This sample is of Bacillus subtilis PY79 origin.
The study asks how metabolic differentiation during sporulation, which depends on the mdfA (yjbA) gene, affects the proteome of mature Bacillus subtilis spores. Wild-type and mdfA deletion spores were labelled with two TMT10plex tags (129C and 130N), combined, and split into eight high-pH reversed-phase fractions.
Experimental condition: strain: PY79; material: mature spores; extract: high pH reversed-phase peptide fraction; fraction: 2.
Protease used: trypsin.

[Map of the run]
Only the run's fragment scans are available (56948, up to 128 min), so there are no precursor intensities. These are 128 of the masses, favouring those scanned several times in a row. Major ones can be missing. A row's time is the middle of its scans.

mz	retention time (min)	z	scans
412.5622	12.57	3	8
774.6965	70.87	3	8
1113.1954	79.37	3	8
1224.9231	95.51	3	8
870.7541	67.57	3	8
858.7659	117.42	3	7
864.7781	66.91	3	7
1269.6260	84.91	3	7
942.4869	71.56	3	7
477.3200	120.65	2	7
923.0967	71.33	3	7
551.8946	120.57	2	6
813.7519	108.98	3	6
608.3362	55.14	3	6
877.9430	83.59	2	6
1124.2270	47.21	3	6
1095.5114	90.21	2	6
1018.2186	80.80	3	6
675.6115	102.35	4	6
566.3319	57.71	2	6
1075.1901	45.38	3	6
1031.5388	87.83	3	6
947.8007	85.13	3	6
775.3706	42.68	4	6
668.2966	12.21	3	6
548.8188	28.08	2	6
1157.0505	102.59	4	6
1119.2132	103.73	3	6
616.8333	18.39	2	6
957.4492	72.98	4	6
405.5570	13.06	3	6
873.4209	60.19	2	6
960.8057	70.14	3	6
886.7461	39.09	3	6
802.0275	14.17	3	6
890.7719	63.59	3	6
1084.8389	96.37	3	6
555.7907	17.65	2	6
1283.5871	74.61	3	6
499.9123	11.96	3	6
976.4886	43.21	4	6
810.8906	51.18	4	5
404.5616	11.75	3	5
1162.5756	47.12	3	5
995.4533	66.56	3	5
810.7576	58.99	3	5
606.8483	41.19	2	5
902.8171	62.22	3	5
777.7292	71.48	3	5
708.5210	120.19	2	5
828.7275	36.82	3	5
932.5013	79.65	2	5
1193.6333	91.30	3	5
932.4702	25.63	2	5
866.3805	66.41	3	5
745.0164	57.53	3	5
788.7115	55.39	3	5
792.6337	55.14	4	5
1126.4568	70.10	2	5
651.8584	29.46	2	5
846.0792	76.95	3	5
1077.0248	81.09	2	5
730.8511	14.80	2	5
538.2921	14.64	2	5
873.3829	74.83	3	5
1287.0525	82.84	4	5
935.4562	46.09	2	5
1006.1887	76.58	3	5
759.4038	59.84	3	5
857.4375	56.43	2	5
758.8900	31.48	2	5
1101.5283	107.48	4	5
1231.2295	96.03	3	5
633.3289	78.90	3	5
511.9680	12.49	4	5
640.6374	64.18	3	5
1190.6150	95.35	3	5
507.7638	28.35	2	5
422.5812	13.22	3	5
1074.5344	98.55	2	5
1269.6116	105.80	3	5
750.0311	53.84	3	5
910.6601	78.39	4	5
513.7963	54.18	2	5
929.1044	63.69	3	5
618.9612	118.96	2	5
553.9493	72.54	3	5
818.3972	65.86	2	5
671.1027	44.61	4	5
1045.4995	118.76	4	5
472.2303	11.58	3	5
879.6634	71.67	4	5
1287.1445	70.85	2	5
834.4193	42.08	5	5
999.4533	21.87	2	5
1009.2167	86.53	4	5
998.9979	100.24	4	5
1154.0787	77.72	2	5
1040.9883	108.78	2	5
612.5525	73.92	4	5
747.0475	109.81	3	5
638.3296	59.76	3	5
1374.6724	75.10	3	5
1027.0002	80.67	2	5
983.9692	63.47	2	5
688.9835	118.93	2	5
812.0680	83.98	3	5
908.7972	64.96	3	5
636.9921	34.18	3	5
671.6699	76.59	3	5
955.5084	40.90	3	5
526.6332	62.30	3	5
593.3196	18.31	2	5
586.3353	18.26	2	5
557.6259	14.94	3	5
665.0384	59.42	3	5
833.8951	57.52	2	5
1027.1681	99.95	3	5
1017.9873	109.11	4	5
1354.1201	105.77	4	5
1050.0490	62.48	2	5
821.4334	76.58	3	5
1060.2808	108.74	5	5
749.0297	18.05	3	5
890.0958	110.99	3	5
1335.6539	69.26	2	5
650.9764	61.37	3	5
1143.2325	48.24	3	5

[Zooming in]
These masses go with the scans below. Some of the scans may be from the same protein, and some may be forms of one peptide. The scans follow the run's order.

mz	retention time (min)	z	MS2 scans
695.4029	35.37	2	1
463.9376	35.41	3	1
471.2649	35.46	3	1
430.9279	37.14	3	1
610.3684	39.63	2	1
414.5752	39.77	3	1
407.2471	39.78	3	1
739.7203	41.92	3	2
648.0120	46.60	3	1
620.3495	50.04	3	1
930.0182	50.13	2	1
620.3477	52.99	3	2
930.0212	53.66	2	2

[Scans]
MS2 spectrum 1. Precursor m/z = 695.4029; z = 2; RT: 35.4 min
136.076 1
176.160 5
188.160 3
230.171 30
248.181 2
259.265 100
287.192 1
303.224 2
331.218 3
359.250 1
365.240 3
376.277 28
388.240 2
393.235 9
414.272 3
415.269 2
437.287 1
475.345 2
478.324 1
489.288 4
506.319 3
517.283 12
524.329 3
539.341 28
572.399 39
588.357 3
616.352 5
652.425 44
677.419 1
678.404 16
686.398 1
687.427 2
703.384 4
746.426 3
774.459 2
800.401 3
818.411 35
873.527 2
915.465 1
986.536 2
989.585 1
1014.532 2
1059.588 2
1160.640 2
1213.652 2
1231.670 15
Sequences that fit:
#1 [TMT6plex]-TGEVSDPVK[TMT6plex] (0.99)
Fragment matches: 230.17: whole tag, 303.22: a1, 331.22: b1, 359.25: y1-NH3, 376.28: y1, 388.24: b2, 475.35: y2, 489.29: a3, 517.28: b3, 572.40: y3, 588.36: a4, 616.35: b4, 686.40: parent-H2O++, 687.43: y4, 703.38: b5, 774.46: y5, 800.40: b6-H2O, 818.41: b6, 873.53: y6, 915.47: b7, 986.54: a8, 1014.53: b8, 1059.59: y8

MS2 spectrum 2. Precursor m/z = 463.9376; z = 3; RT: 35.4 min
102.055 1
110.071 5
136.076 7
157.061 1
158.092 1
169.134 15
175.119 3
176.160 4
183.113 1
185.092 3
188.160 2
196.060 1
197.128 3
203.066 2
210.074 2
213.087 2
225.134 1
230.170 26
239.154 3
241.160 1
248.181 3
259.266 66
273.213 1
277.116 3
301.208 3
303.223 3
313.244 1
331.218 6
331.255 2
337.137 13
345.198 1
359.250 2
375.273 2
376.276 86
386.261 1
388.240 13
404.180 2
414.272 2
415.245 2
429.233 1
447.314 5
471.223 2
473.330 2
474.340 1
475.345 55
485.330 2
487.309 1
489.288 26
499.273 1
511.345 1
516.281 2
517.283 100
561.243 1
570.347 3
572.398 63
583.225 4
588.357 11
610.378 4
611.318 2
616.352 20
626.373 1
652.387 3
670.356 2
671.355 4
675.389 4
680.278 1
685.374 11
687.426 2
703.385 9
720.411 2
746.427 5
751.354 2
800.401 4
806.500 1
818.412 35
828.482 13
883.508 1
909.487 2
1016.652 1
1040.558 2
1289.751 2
Same neutral mass as scan 1, at another charge and at about the same time. Shared peaks include that scan's b3, b4, b5, b6, y1, y2, y3 and y4.
Sequences that fit:
#1 [TMT6plex]-TGEVSDPVK[TMT6plex] (0.99)
Fragment matches: 102.06: Imm-E, 169.13: int. PV-CO, 185.09: int. DP-CO, 197.13: int. PV, 203.07: int. SD, 213.09: int. DP, 230.17: whole tag, 303.22: a1, 331.22: b1, 359.25: y1-NH3, 376.28: y1, 388.24: b2, 475.35: y2, 489.29: a3, 499.27: b3-H2O, 517.28: b3, 572.40: y3, 588.36: a4, 616.35: b4, 675.39: a5, 685.37: b5-H2O, 687.43: y4, 703.39: b5, 800.40: b6-H2O, 818.41: b6

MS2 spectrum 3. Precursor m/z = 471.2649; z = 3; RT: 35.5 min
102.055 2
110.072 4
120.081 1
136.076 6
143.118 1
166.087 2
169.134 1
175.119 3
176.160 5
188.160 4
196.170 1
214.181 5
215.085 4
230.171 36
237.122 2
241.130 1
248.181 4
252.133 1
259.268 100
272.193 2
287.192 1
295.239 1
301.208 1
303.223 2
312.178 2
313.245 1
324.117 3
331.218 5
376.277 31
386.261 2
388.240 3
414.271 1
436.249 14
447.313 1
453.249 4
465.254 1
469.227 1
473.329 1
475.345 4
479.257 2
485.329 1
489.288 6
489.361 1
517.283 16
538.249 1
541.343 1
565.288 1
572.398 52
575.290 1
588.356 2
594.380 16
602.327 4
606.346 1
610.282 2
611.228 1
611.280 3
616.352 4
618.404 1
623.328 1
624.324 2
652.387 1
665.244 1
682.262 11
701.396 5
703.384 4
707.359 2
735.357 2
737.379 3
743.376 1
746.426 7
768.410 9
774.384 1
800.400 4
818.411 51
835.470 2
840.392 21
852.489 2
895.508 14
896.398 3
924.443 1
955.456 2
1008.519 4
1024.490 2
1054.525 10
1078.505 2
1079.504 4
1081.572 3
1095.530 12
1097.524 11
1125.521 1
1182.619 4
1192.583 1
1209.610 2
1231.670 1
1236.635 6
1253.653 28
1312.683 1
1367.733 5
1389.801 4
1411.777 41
Against scan 1, the neutral mass is about 21.98 Da heavier. Shared peaks include that scan's b1, b2, b3, b4, b5, y1, y2 and y3. Moved by the same mass: scan 1's b6 to 840.39, y6 to 895.51, y8 to 1081.57.
Sequences that fit:
#1 [TMT6plex]-TGEVSDPVK[TMT6plex], carrying a sodium ion in place of a proton (+21.982 Da) at an undetermined site (0.90)
Fragment matches: 102.06: Imm-E, 230.17: whole tag, 303.22: a1, 324.12: int. VSD[Cation:Na], 331.22: b1, 376.28: y1, 388.24: b2, 475.35: y2, 489.29: a3, 517.28: b3, 572.40: y3, 588.36: a4, 616.35: b4, 703.38: b5, 840.39: b6, 895.51: y6, 1081.57: y8, 1411.78: parent

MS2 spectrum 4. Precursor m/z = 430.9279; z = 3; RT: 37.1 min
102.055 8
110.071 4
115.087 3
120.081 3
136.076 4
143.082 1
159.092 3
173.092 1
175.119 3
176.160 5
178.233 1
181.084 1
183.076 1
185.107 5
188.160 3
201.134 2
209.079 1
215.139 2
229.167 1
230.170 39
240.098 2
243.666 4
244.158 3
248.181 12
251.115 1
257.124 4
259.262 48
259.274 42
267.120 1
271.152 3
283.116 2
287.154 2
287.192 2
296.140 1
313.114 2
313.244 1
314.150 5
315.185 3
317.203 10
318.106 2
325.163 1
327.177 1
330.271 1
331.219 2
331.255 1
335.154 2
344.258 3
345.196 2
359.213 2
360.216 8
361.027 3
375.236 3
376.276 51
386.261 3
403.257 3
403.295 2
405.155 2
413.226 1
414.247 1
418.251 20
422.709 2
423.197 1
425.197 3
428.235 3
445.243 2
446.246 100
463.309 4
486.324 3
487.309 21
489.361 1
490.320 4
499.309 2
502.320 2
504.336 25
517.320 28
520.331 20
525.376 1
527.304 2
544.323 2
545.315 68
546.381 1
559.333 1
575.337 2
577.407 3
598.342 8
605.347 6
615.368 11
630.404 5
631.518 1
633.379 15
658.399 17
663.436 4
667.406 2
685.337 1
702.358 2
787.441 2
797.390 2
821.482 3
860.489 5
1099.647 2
Sequences that fit:
#1 [TMT6plex]-SEVLEQK[TMT6plex] (0.99)
Fragment matches: 102.06: Imm-E, 230.17: whole tag, 244.16: y2-NH3++, 317.20: b1, 376.28: y1, 418.25: a2, 428.24: b2-H2O, 446.25: b2, 486.32: y2-H2O, 487.31: y2-NH3, 504.34: y2, 517.32: a3, 527.30: b3-H2O, 545.32: b3, 615.37: y3-H2O, 630.40: a4, 633.38: y3, 658.40: b4, 787.44: b5

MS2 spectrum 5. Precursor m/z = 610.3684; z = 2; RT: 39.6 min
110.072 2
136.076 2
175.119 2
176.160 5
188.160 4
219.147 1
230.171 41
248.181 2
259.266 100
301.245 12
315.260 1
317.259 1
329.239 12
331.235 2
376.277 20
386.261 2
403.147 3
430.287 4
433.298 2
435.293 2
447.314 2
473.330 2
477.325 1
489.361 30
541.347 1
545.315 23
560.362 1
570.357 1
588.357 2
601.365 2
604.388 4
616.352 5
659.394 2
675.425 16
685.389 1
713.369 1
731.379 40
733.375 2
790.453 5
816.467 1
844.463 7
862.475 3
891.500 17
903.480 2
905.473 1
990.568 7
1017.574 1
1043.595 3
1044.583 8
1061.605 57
Sequences that fit:
#1 [TMT6plex]-VTDADIK[TMT6plex] (0.99)
Fragment matches: 230.17: whole tag, 301.25: a1, 329.24: b1, 376.28: y1, 403.15: int. TDAD, 430.29: b2, 489.36: y2, 545.32: b3, 588.36: a4, 601.37: parent-H2O++, 604.39: y3, 616.35: b4, 675.43: y4, 713.37: b5-H2O, 731.38: b5, 790.45: y5, 816.47: a6, 844.46: b6, 891.50: y6

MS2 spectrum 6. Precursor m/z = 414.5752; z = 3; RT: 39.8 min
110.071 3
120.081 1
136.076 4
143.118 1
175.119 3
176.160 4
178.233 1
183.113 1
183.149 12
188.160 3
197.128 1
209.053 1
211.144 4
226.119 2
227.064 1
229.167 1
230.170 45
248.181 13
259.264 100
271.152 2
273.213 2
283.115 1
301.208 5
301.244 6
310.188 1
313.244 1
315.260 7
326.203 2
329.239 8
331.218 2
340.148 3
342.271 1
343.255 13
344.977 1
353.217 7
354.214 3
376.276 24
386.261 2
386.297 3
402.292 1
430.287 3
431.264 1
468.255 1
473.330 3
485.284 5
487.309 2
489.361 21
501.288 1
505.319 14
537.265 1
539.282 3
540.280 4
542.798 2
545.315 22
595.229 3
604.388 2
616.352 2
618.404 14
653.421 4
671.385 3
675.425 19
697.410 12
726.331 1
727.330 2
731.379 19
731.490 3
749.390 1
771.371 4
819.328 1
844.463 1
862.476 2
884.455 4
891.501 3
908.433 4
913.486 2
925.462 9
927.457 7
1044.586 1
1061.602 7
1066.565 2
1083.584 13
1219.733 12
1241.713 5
Compared with scan 5, the neutral mass is about 21.98 Da heavier. Shared peaks include that scan's b1, b2, b3, b4, y1 and y2. Moved by the same mass: scan 5's y4 to 697.41, y6 to 913.49.
Sequences that fit:
#1 [TMT6plex]-VTDADIK[TMT6plex] and a sodium ion in place of a proton (+21.982 Da), position not fixed by the fragments (0.90)
Fragment matches: 230.17: whole tag, 301.24: a1, 329.24: b1, 376.28: y1, 402.29: a2, 430.29: b2, 489.36: y2, 545.32: b3, 616.35: b4, 697.41: y4, 913.49: y6, 1241.71: parent

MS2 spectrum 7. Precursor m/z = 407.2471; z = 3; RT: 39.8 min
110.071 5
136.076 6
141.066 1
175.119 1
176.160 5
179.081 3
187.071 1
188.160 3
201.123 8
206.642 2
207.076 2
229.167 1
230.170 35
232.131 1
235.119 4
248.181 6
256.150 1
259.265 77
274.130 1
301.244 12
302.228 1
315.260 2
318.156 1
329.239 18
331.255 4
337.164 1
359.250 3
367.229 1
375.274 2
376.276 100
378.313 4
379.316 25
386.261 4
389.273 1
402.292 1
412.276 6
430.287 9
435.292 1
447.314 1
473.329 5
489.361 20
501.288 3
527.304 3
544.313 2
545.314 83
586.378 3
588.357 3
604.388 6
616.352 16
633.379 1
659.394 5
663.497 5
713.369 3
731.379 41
Same neutral mass as scan 5, in a different charge state and at about the same time. Recurring here: that scan's b1, b2, b3, b4, b5, y1, y2 and y3.
Sequences that fit:
#1 [TMT6plex]-VTDADIK[TMT6plex] (0.99)
Fragment matches: 187.07: int. DA, 230.17: whole tag, 301.24: a1, 329.24: b1, 359.25: y1-NH3, 376.28: y1, 402.29: a2, 412.28: b2-H2O, 430.29: b2, 489.36: y2, 527.30: b3-H2O, 545.31: b3, 586.38: y3-H2O, 588.36: a4, 604.39: y3, 616.35: b4, 713.37: b5-H2O, 731.38: b5

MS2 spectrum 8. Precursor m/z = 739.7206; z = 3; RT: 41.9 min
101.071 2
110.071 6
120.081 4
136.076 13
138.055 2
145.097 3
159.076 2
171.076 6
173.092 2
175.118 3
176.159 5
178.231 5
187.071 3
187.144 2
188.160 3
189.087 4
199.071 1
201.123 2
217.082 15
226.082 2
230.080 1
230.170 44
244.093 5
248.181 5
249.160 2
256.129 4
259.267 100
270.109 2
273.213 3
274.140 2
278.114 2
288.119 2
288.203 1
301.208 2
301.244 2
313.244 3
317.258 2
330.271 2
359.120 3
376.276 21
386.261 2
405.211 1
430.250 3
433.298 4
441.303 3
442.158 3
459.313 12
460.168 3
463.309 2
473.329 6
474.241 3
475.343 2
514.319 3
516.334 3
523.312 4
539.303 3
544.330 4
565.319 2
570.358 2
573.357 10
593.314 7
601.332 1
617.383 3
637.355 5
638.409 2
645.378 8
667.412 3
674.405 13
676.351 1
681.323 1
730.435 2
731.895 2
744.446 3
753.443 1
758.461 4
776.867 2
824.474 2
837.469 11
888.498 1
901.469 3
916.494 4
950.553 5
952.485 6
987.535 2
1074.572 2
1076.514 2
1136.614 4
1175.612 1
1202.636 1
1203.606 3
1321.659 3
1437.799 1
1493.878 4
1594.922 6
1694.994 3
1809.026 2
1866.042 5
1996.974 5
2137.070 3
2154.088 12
Sequences that fit:
#1 TDAGDVTK[TMT6plex]GELYTNM[Oxidation]K[TMT6plex] (0.99)
Fragment matches: 136.08: Imm-Y, 189.09: a2, 199.07: b2-H2O, 217.08: b2, 230.17: whole tag, 270.11: b3-H2O, 288.12: b3, 376.28: y1, 442.16: b5-H2O, 459.31: y2-CH4SO, 460.17: b5, 523.31: y2, 573.36: y3-CH4SO, 637.36: y3, 674.41: y4-CH4SO, 837.47: y5-CH4SO, 901.47: y5, 950.55: y6-CH4SO, 1074.57: b9, 1136.61: y8-CH4SO, 1175.61: a10, 1203.61: b10, 1493.88: y9-CH4SO, 1594.92: y10-CH4SO, 1809.03: y12-CH4SO, 1866.04: y13-CH4SO

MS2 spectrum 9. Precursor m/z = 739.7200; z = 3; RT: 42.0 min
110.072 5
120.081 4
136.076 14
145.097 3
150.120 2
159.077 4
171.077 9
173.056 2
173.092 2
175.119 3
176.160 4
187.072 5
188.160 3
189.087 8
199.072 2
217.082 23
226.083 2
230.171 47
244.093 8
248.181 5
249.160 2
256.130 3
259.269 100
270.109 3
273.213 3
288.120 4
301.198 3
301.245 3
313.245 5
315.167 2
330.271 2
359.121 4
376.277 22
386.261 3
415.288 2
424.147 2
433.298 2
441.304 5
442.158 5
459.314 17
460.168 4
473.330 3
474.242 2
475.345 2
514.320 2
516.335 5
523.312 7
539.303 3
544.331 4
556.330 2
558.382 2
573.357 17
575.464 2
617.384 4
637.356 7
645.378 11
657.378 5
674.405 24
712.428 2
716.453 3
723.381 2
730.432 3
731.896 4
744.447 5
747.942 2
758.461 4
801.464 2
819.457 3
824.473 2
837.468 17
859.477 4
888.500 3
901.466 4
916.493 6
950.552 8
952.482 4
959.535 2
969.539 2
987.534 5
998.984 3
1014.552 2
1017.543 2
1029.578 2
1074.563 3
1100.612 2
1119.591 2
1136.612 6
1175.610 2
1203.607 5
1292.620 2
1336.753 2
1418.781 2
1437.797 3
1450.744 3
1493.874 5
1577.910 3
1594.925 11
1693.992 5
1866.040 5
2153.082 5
Same precursor as scan 8 and at about the same time. Recurring here: scan 8's b3, b5, b9, b10, y1, y2, y3 and y5.
Sequences that fit:
#1 TDAGDVTK[TMT6plex]GELYTNM[Oxidation]K[TMT6plex] (0.98)
Fragment matches: 136.08: Imm-Y, 189.09: a2, 199.07: b2-H2O, 217.08: b2, 230.17: whole tag, 270.11: b3-H2O, 288.12: b3, 376.28: y1, 442.16: b5-H2O, 459.31: y2-CH4SO, 460.17: b5, 523.31: y2, 573.36: y3-CH4SO, 637.36: y3, 674.41: y4-CH4SO, 837.47: y5-CH4SO, 901.47: y5, 950.55: y6-CH4SO, 1014.55: y6, 1017.54: b8, 1074.56: b9, 1136.61: y8-CH4SO, 1175.61: a10, 1203.61: b10, 1493.87: y9-CH4SO, 1594.93: y10-CH4SO, 1693.99: y11-CH4SO, 1866.04: y13-CH4SO

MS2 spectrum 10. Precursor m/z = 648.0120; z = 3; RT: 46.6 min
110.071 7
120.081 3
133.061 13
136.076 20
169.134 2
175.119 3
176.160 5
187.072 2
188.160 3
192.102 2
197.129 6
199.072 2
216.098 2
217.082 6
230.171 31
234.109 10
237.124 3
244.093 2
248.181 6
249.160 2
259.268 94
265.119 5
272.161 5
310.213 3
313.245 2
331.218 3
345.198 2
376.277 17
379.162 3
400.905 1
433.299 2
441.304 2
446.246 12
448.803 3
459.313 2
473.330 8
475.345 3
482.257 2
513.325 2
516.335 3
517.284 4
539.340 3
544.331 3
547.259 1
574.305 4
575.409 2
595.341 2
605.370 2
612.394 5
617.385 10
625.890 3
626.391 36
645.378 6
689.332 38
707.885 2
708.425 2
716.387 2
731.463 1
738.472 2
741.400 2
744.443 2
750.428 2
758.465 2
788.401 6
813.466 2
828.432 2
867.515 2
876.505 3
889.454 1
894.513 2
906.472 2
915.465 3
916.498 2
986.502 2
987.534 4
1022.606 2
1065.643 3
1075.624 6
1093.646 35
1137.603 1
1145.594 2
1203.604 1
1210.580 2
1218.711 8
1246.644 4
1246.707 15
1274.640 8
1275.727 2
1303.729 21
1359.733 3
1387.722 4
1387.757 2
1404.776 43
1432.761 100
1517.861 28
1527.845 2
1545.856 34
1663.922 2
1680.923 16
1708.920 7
Sequences that fit:
#1 [TMT6plex]-TDAGDVTK[TMT6plex]GELYTN (0.99)
Fragment matches: 133.06: y1, 136.08: Imm-Y, 216.10: y2-H2O, 217.08: y2-NH3, 230.17: whole tag, 234.11: y2, 244.09: int. DAG, 331.22: b1, 379.16: y3-H2O, 446.25: b2, 516.34: int. TK[TMT6plex]G, 517.28: b3, 544.33: int. K[TMT6plex]GE, 574.31: b4, 645.38: int. TK[TMT6plex]GE, 689.33: b5, 707.89: b10-H2O++, 788.40: b6, 889.45: b7, 1137.60: y8-NH3, 1218.71: a8, 1246.71: b8, 1275.73: a9, 1303.73: b9, 1404.78: a10, 1432.76: b10, 1517.86: a11, 1527.85: b11-H2O, 1545.86: b11, 1680.92: a12, 1708.92: b12

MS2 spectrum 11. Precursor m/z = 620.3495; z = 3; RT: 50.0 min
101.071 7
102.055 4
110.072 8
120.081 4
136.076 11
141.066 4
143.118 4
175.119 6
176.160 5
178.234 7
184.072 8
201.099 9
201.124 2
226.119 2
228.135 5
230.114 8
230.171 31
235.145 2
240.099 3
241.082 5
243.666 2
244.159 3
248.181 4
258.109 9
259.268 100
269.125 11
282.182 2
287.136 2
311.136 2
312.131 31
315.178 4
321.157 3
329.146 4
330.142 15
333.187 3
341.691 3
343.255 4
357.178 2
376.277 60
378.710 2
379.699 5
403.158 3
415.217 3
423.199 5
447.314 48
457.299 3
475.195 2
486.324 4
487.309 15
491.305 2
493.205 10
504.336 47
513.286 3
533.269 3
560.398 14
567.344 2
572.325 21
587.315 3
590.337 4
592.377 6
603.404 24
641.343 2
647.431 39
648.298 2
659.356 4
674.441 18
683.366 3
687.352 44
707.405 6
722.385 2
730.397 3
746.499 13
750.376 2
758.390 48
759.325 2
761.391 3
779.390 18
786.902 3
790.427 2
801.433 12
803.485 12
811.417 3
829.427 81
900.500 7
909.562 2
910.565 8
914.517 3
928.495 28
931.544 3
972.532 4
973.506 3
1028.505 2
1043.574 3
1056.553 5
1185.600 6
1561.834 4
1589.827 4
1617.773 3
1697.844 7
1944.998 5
Sequences that fit:
#1 [TMT6plex]-LNDN[Deamidated]AAVQEAVQK[TMT6plex] (0.99)
Fragment matches: 101.07: Imm-Q, 102.06: Imm-E, 228.14: int. VQ, 230.11: int. QE-CO, 230.17: whole tag, 240.10: int. QE-H2O, 244.16: y2-NH3++, 258.11: int. QE, 311.14: int. QEA-H2O, 329.15: int. QEA, 343.26: b1, 357.18: int. VQE, 376.28: y1, 457.30: b2, 486.32: y2-H2O, 487.31: y2-NH3, 504.34: y2, 572.33: b3, 603.40: y3, 659.36: a4, 674.44: y4, 687.35: b4, 730.40: a5, 750.38: y12-NH3++, 758.39: b5, 801.43: a6, 803.49: y5, 811.42: b6-H2O, 829.43: b6, 900.50: a7, 914.52: y6-NH3, 928.50: b7, 931.54: y6, 1056.55: b8, 1185.60: b9

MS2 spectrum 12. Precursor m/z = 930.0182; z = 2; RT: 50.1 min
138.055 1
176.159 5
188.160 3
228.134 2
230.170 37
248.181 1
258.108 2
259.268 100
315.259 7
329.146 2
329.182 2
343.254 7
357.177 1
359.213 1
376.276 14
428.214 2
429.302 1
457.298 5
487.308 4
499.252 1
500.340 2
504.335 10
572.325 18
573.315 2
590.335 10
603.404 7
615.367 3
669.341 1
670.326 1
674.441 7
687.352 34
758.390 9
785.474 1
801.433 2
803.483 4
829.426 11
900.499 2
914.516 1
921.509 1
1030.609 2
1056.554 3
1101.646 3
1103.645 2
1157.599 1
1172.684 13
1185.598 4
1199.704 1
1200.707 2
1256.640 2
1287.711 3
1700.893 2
Same neutral mass as scan 11, at another charge and at about the same time. The peaks in common include that scan's b6, b8, b9, y1, y2, y3, y4 and y5.
Sequences that fit:
#1 [TMT6plex]-LNDN[Deamidated]AAVQEAVQK[TMT6plex] (0.99)
Fragment matches: 228.13: int. VQ, 230.17: whole tag, 258.11: int. QE, 315.26: a1, 329.15: int. QEA, 343.25: b1, 357.18: int. VQE, 376.28: y1, 428.21: int. AVQE, 429.30: a2, 457.30: b2, 487.31: y2-NH3, 504.34: y2, 572.33: b3, 603.40: y3, 669.34: b4-H2O, 670.33: b4-NH3, 674.44: y4, 687.35: b4, 758.39: b5, 785.47: y5-H2O, 801.43: a6, 803.48: y5, 829.43: b6, 914.52: y6-NH3, 921.51: parent-NH3++, 1030.61: y7, 1056.55: b8, 1101.65: y8, 1157.60: a9, 1172.68: y9, 1185.60: b9, 1256.64: b10, 1287.71: y10

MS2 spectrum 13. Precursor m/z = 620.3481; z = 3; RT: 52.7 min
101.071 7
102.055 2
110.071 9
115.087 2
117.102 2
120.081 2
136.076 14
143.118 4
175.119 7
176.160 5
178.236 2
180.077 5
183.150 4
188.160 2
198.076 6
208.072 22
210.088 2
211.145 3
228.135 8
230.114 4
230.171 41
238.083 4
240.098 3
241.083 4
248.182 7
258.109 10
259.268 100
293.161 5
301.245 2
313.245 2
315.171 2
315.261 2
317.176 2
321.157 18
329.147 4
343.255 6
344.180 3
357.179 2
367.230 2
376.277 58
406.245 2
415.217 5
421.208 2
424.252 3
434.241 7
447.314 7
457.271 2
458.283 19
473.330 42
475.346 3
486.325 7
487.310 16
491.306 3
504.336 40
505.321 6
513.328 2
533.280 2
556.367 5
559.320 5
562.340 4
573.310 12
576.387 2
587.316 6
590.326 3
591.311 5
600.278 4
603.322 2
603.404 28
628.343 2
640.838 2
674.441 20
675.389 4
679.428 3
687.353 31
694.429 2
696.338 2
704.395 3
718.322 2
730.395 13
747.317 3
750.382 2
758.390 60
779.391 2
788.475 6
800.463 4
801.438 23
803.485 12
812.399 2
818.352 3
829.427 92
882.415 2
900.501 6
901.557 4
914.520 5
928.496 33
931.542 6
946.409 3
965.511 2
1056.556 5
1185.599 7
The same neutral mass as scan 12, in a different charge state, but 3 min later. A modification may sit on another residue here, which would move the fragments between the two sites. The peaks in common include scan 12's b6, b8, b9, y1, y2, y3, y4 and y5.
Sequences that fit:
#1 [TMT6plex]-LN[Deamidated]DNAAVQEAVQK[TMT6plex] (0.99)
Fragment matches: 101.07: Imm-Q, 102.06: Imm-E, 228.14: int. VQ, 230.11: int. QE-CO, 230.17: whole tag, 240.10: int. QE-H2O, 258.11: int. QE, 315.26: a1, 329.15: int. QEA, 343.26: b1, 357.18: int. VQE, 376.28: y1, 457.27: y6-H2O++, 458.28: b2, 486.33: y2-H2O, 487.31: y2-NH3, 504.34: y2, 573.31: b3, 603.40: y3, 674.44: y4, 687.35: b4, 730.40: a5, 750.38: y12-NH3++, 758.39: b5, 803.49: y5, 812.40: b6-NH3, 829.43: b6, 900.50: a7, 914.52: y6-NH3, 928.50: b7, 931.54: y6, 1056.56: b8, 1185.60: b9

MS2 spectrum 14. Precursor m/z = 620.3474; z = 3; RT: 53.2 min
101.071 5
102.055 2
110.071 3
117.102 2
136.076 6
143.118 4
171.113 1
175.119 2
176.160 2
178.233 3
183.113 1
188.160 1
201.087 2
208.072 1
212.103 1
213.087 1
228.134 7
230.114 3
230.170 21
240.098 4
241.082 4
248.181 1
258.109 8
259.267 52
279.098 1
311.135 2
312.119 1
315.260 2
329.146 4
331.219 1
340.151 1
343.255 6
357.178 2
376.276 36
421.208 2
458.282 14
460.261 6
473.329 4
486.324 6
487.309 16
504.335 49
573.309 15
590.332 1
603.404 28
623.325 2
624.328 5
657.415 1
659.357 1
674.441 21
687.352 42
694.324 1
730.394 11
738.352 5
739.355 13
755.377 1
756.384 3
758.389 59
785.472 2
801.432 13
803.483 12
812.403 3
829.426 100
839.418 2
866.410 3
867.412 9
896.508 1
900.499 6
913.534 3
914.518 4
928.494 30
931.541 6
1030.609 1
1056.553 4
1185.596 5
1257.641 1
Same neutral mass as scan 12, at another charge, but 3 min later. A modification may sit on another residue here, which would move the fragments between the two sites. Recurring here: that scan's b8, b9, y1, y2, y3, y4, y5 and y7.
Sequences that fit:
#1 [TMT6plex]-LN[Deamidated]DNAAVQEAVQK[TMT6plex] (0.99)
Fragment matches: 101.07: Imm-Q, 102.06: Imm-E, 143.12: int. AV-CO, 171.11: int. AV, 201.09: int. EA, 228.13: int. VQ, 230.11: int. QE-CO, 230.17: whole tag, 240.10: int. QE-H2O, 258.11: int. QE, 311.14: int. QEA-H2O, 315.26: a1, 329.15: int. QEA, 343.26: b1, 357.18: int. VQE, 376.28: y1, 458.28: b2, 486.32: y2-H2O, 487.31: y2-NH3, 504.34: y2, 573.31: b3, 603.40: y3, 657.42: y4-NH3, 659.36: a4, 674.44: y4, 687.35: b4, 730.39: a5, 758.39: b5, 785.47: y5-H2O, 801.43: a6, 803.48: y5, 812.40: b6-NH3, 829.43: b6, 900.50: a7, 913.53: y6-H2O, 914.52: y6-NH3, 928.49: b7, 931.54: y6, 1030.61: y7, 1056.55: b8, 1185.60: b9

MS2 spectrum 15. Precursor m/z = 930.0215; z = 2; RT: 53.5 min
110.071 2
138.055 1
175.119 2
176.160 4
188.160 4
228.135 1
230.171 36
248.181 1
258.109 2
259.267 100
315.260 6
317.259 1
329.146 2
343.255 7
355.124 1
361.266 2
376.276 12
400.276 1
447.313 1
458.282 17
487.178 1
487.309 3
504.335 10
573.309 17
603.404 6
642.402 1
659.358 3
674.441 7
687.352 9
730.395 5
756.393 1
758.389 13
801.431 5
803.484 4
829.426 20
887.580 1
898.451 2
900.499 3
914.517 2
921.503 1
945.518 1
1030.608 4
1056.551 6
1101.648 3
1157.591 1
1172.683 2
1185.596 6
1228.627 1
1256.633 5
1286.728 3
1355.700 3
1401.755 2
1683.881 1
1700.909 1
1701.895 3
The same neutral mass as scan 11, at another charge, but 3 min later. A modification may sit on another residue here, which would move the fragments between the two sites. The peaks in common include scan 11's b6, b8, b9, y1, y2, y3, y4 and y5.
Sequences that fit:
#1 [TMT6plex]-LN[Deamidated]DNAAVQEAVQK[TMT6plex] (0.99)
Fragment matches: 228.14: int. VQ, 230.17: whole tag, 258.11: int. QE, 315.26: a1, 329.15: int. QEA, 343.26: b1, 376.28: y1, 458.28: b2, 487.31: y2-NH3, 504.34: y2, 573.31: b3, 603.40: y3, 659.36: a4, 674.44: y4, 687.35: b4, 730.40: a5, 758.39: b5, 801.43: a6, 803.48: y5, 829.43: b6, 914.52: y6-NH3, 921.50: parent-NH3++, 1030.61: y7, 1056.55: b8, 1101.65: y8, 1172.68: y9, 1185.60: b9, 1256.63: b10, 1286.73: y10, 1355.70: b11, 1401.76: y11

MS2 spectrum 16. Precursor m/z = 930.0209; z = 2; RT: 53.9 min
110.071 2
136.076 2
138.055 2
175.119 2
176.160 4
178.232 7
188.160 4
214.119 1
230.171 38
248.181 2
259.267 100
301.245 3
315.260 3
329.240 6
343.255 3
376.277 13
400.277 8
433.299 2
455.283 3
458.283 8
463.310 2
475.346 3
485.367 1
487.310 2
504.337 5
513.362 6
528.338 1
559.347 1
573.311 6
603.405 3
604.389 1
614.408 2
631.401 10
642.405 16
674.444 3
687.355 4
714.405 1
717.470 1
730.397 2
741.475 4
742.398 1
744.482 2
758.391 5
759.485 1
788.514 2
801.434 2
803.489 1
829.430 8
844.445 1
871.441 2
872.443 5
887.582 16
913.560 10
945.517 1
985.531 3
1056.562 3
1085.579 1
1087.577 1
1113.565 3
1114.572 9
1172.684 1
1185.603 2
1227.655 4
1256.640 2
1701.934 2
Same neutral mass as scan 11, at another charge, but 4 min later. A modification may sit on another residue here, which would move the fragments between the two sites. Shared peaks include scan 11's b6, b8, b9, y1, y2, y3, y4 and y5.
Sequences that fit:
#1 [TMT6plex]-LN[Deamidated]DNAAVQEAVQK[TMT6plex] (0.99)
Fragment matches: 230.17: whole tag, 315.26: a1, 343.26: b1, 376.28: y1, 458.28: b2, 487.31: y2-NH3, 504.34: y2, 573.31: b3, 603.41: y3, 674.44: y4, 687.36: b4, 730.40: a5, 758.39: b5, 801.43: a6, 803.49: y5, 829.43: b6, 1056.56: b8, 1172.68: y9, 1185.60: b9, 1256.64: b10

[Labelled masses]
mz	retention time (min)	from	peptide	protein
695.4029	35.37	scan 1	[TMT6plex]-TGEVSDPVK[TMT6plex]	prsA
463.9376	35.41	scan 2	[TMT6plex]-TGEVSDPVK[TMT6plex]	prsA
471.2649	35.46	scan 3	[TMT6plex]-TGEVSDPVK[TMT6plex], carrying a sodium ion in place of a proton (+21.982 Da) at an undetermined site	prsA
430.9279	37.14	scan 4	[TMT6plex]-SEVLEQK[TMT6plex]	prsA
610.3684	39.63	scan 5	[TMT6plex]-VTDADIK[TMT6plex]	prsA
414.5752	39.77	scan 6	[TMT6plex]-VTDADIK[TMT6plex] + a sodium ion in place of a proton (+21.982 Da) (site open)	prsA
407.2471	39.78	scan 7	[TMT6plex]-VTDADIK[TMT6plex]	prsA
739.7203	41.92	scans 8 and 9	TDAGDVTK[TMT6plex]GELYTNM[Oxidation]K[TMT6plex]	prsA
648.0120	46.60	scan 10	[TMT6plex]-TDAGDVTK[TMT6plex]GELYTN	prsA
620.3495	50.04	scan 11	[TMT6plex]-LNDN[Deamidated]AAVQEAVQK[TMT6plex]	prsA
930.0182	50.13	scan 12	[TMT6plex]-LNDN[Deamidated]AAVQEAVQK[TMT6plex]	prsA
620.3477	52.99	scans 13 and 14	[TMT6plex]-LN[Deamidated]DNAAVQEAVQK[TMT6plex]	prsA
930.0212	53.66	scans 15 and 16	[TMT6plex]-LN[Deamidated]DNAAVQEAVQK[TMT6plex]	prsA

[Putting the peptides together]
- Scans 1, 2, 3, 4, 5, 6, 7, 8, 9, 10, 11, 12, 13, 14, 15 and 16: 6 peptides of Foldase protein PrsA (prsA, P24327). These scans cover residues 31-46, 121-127, 204-212 and 238-257 of its 292 residues.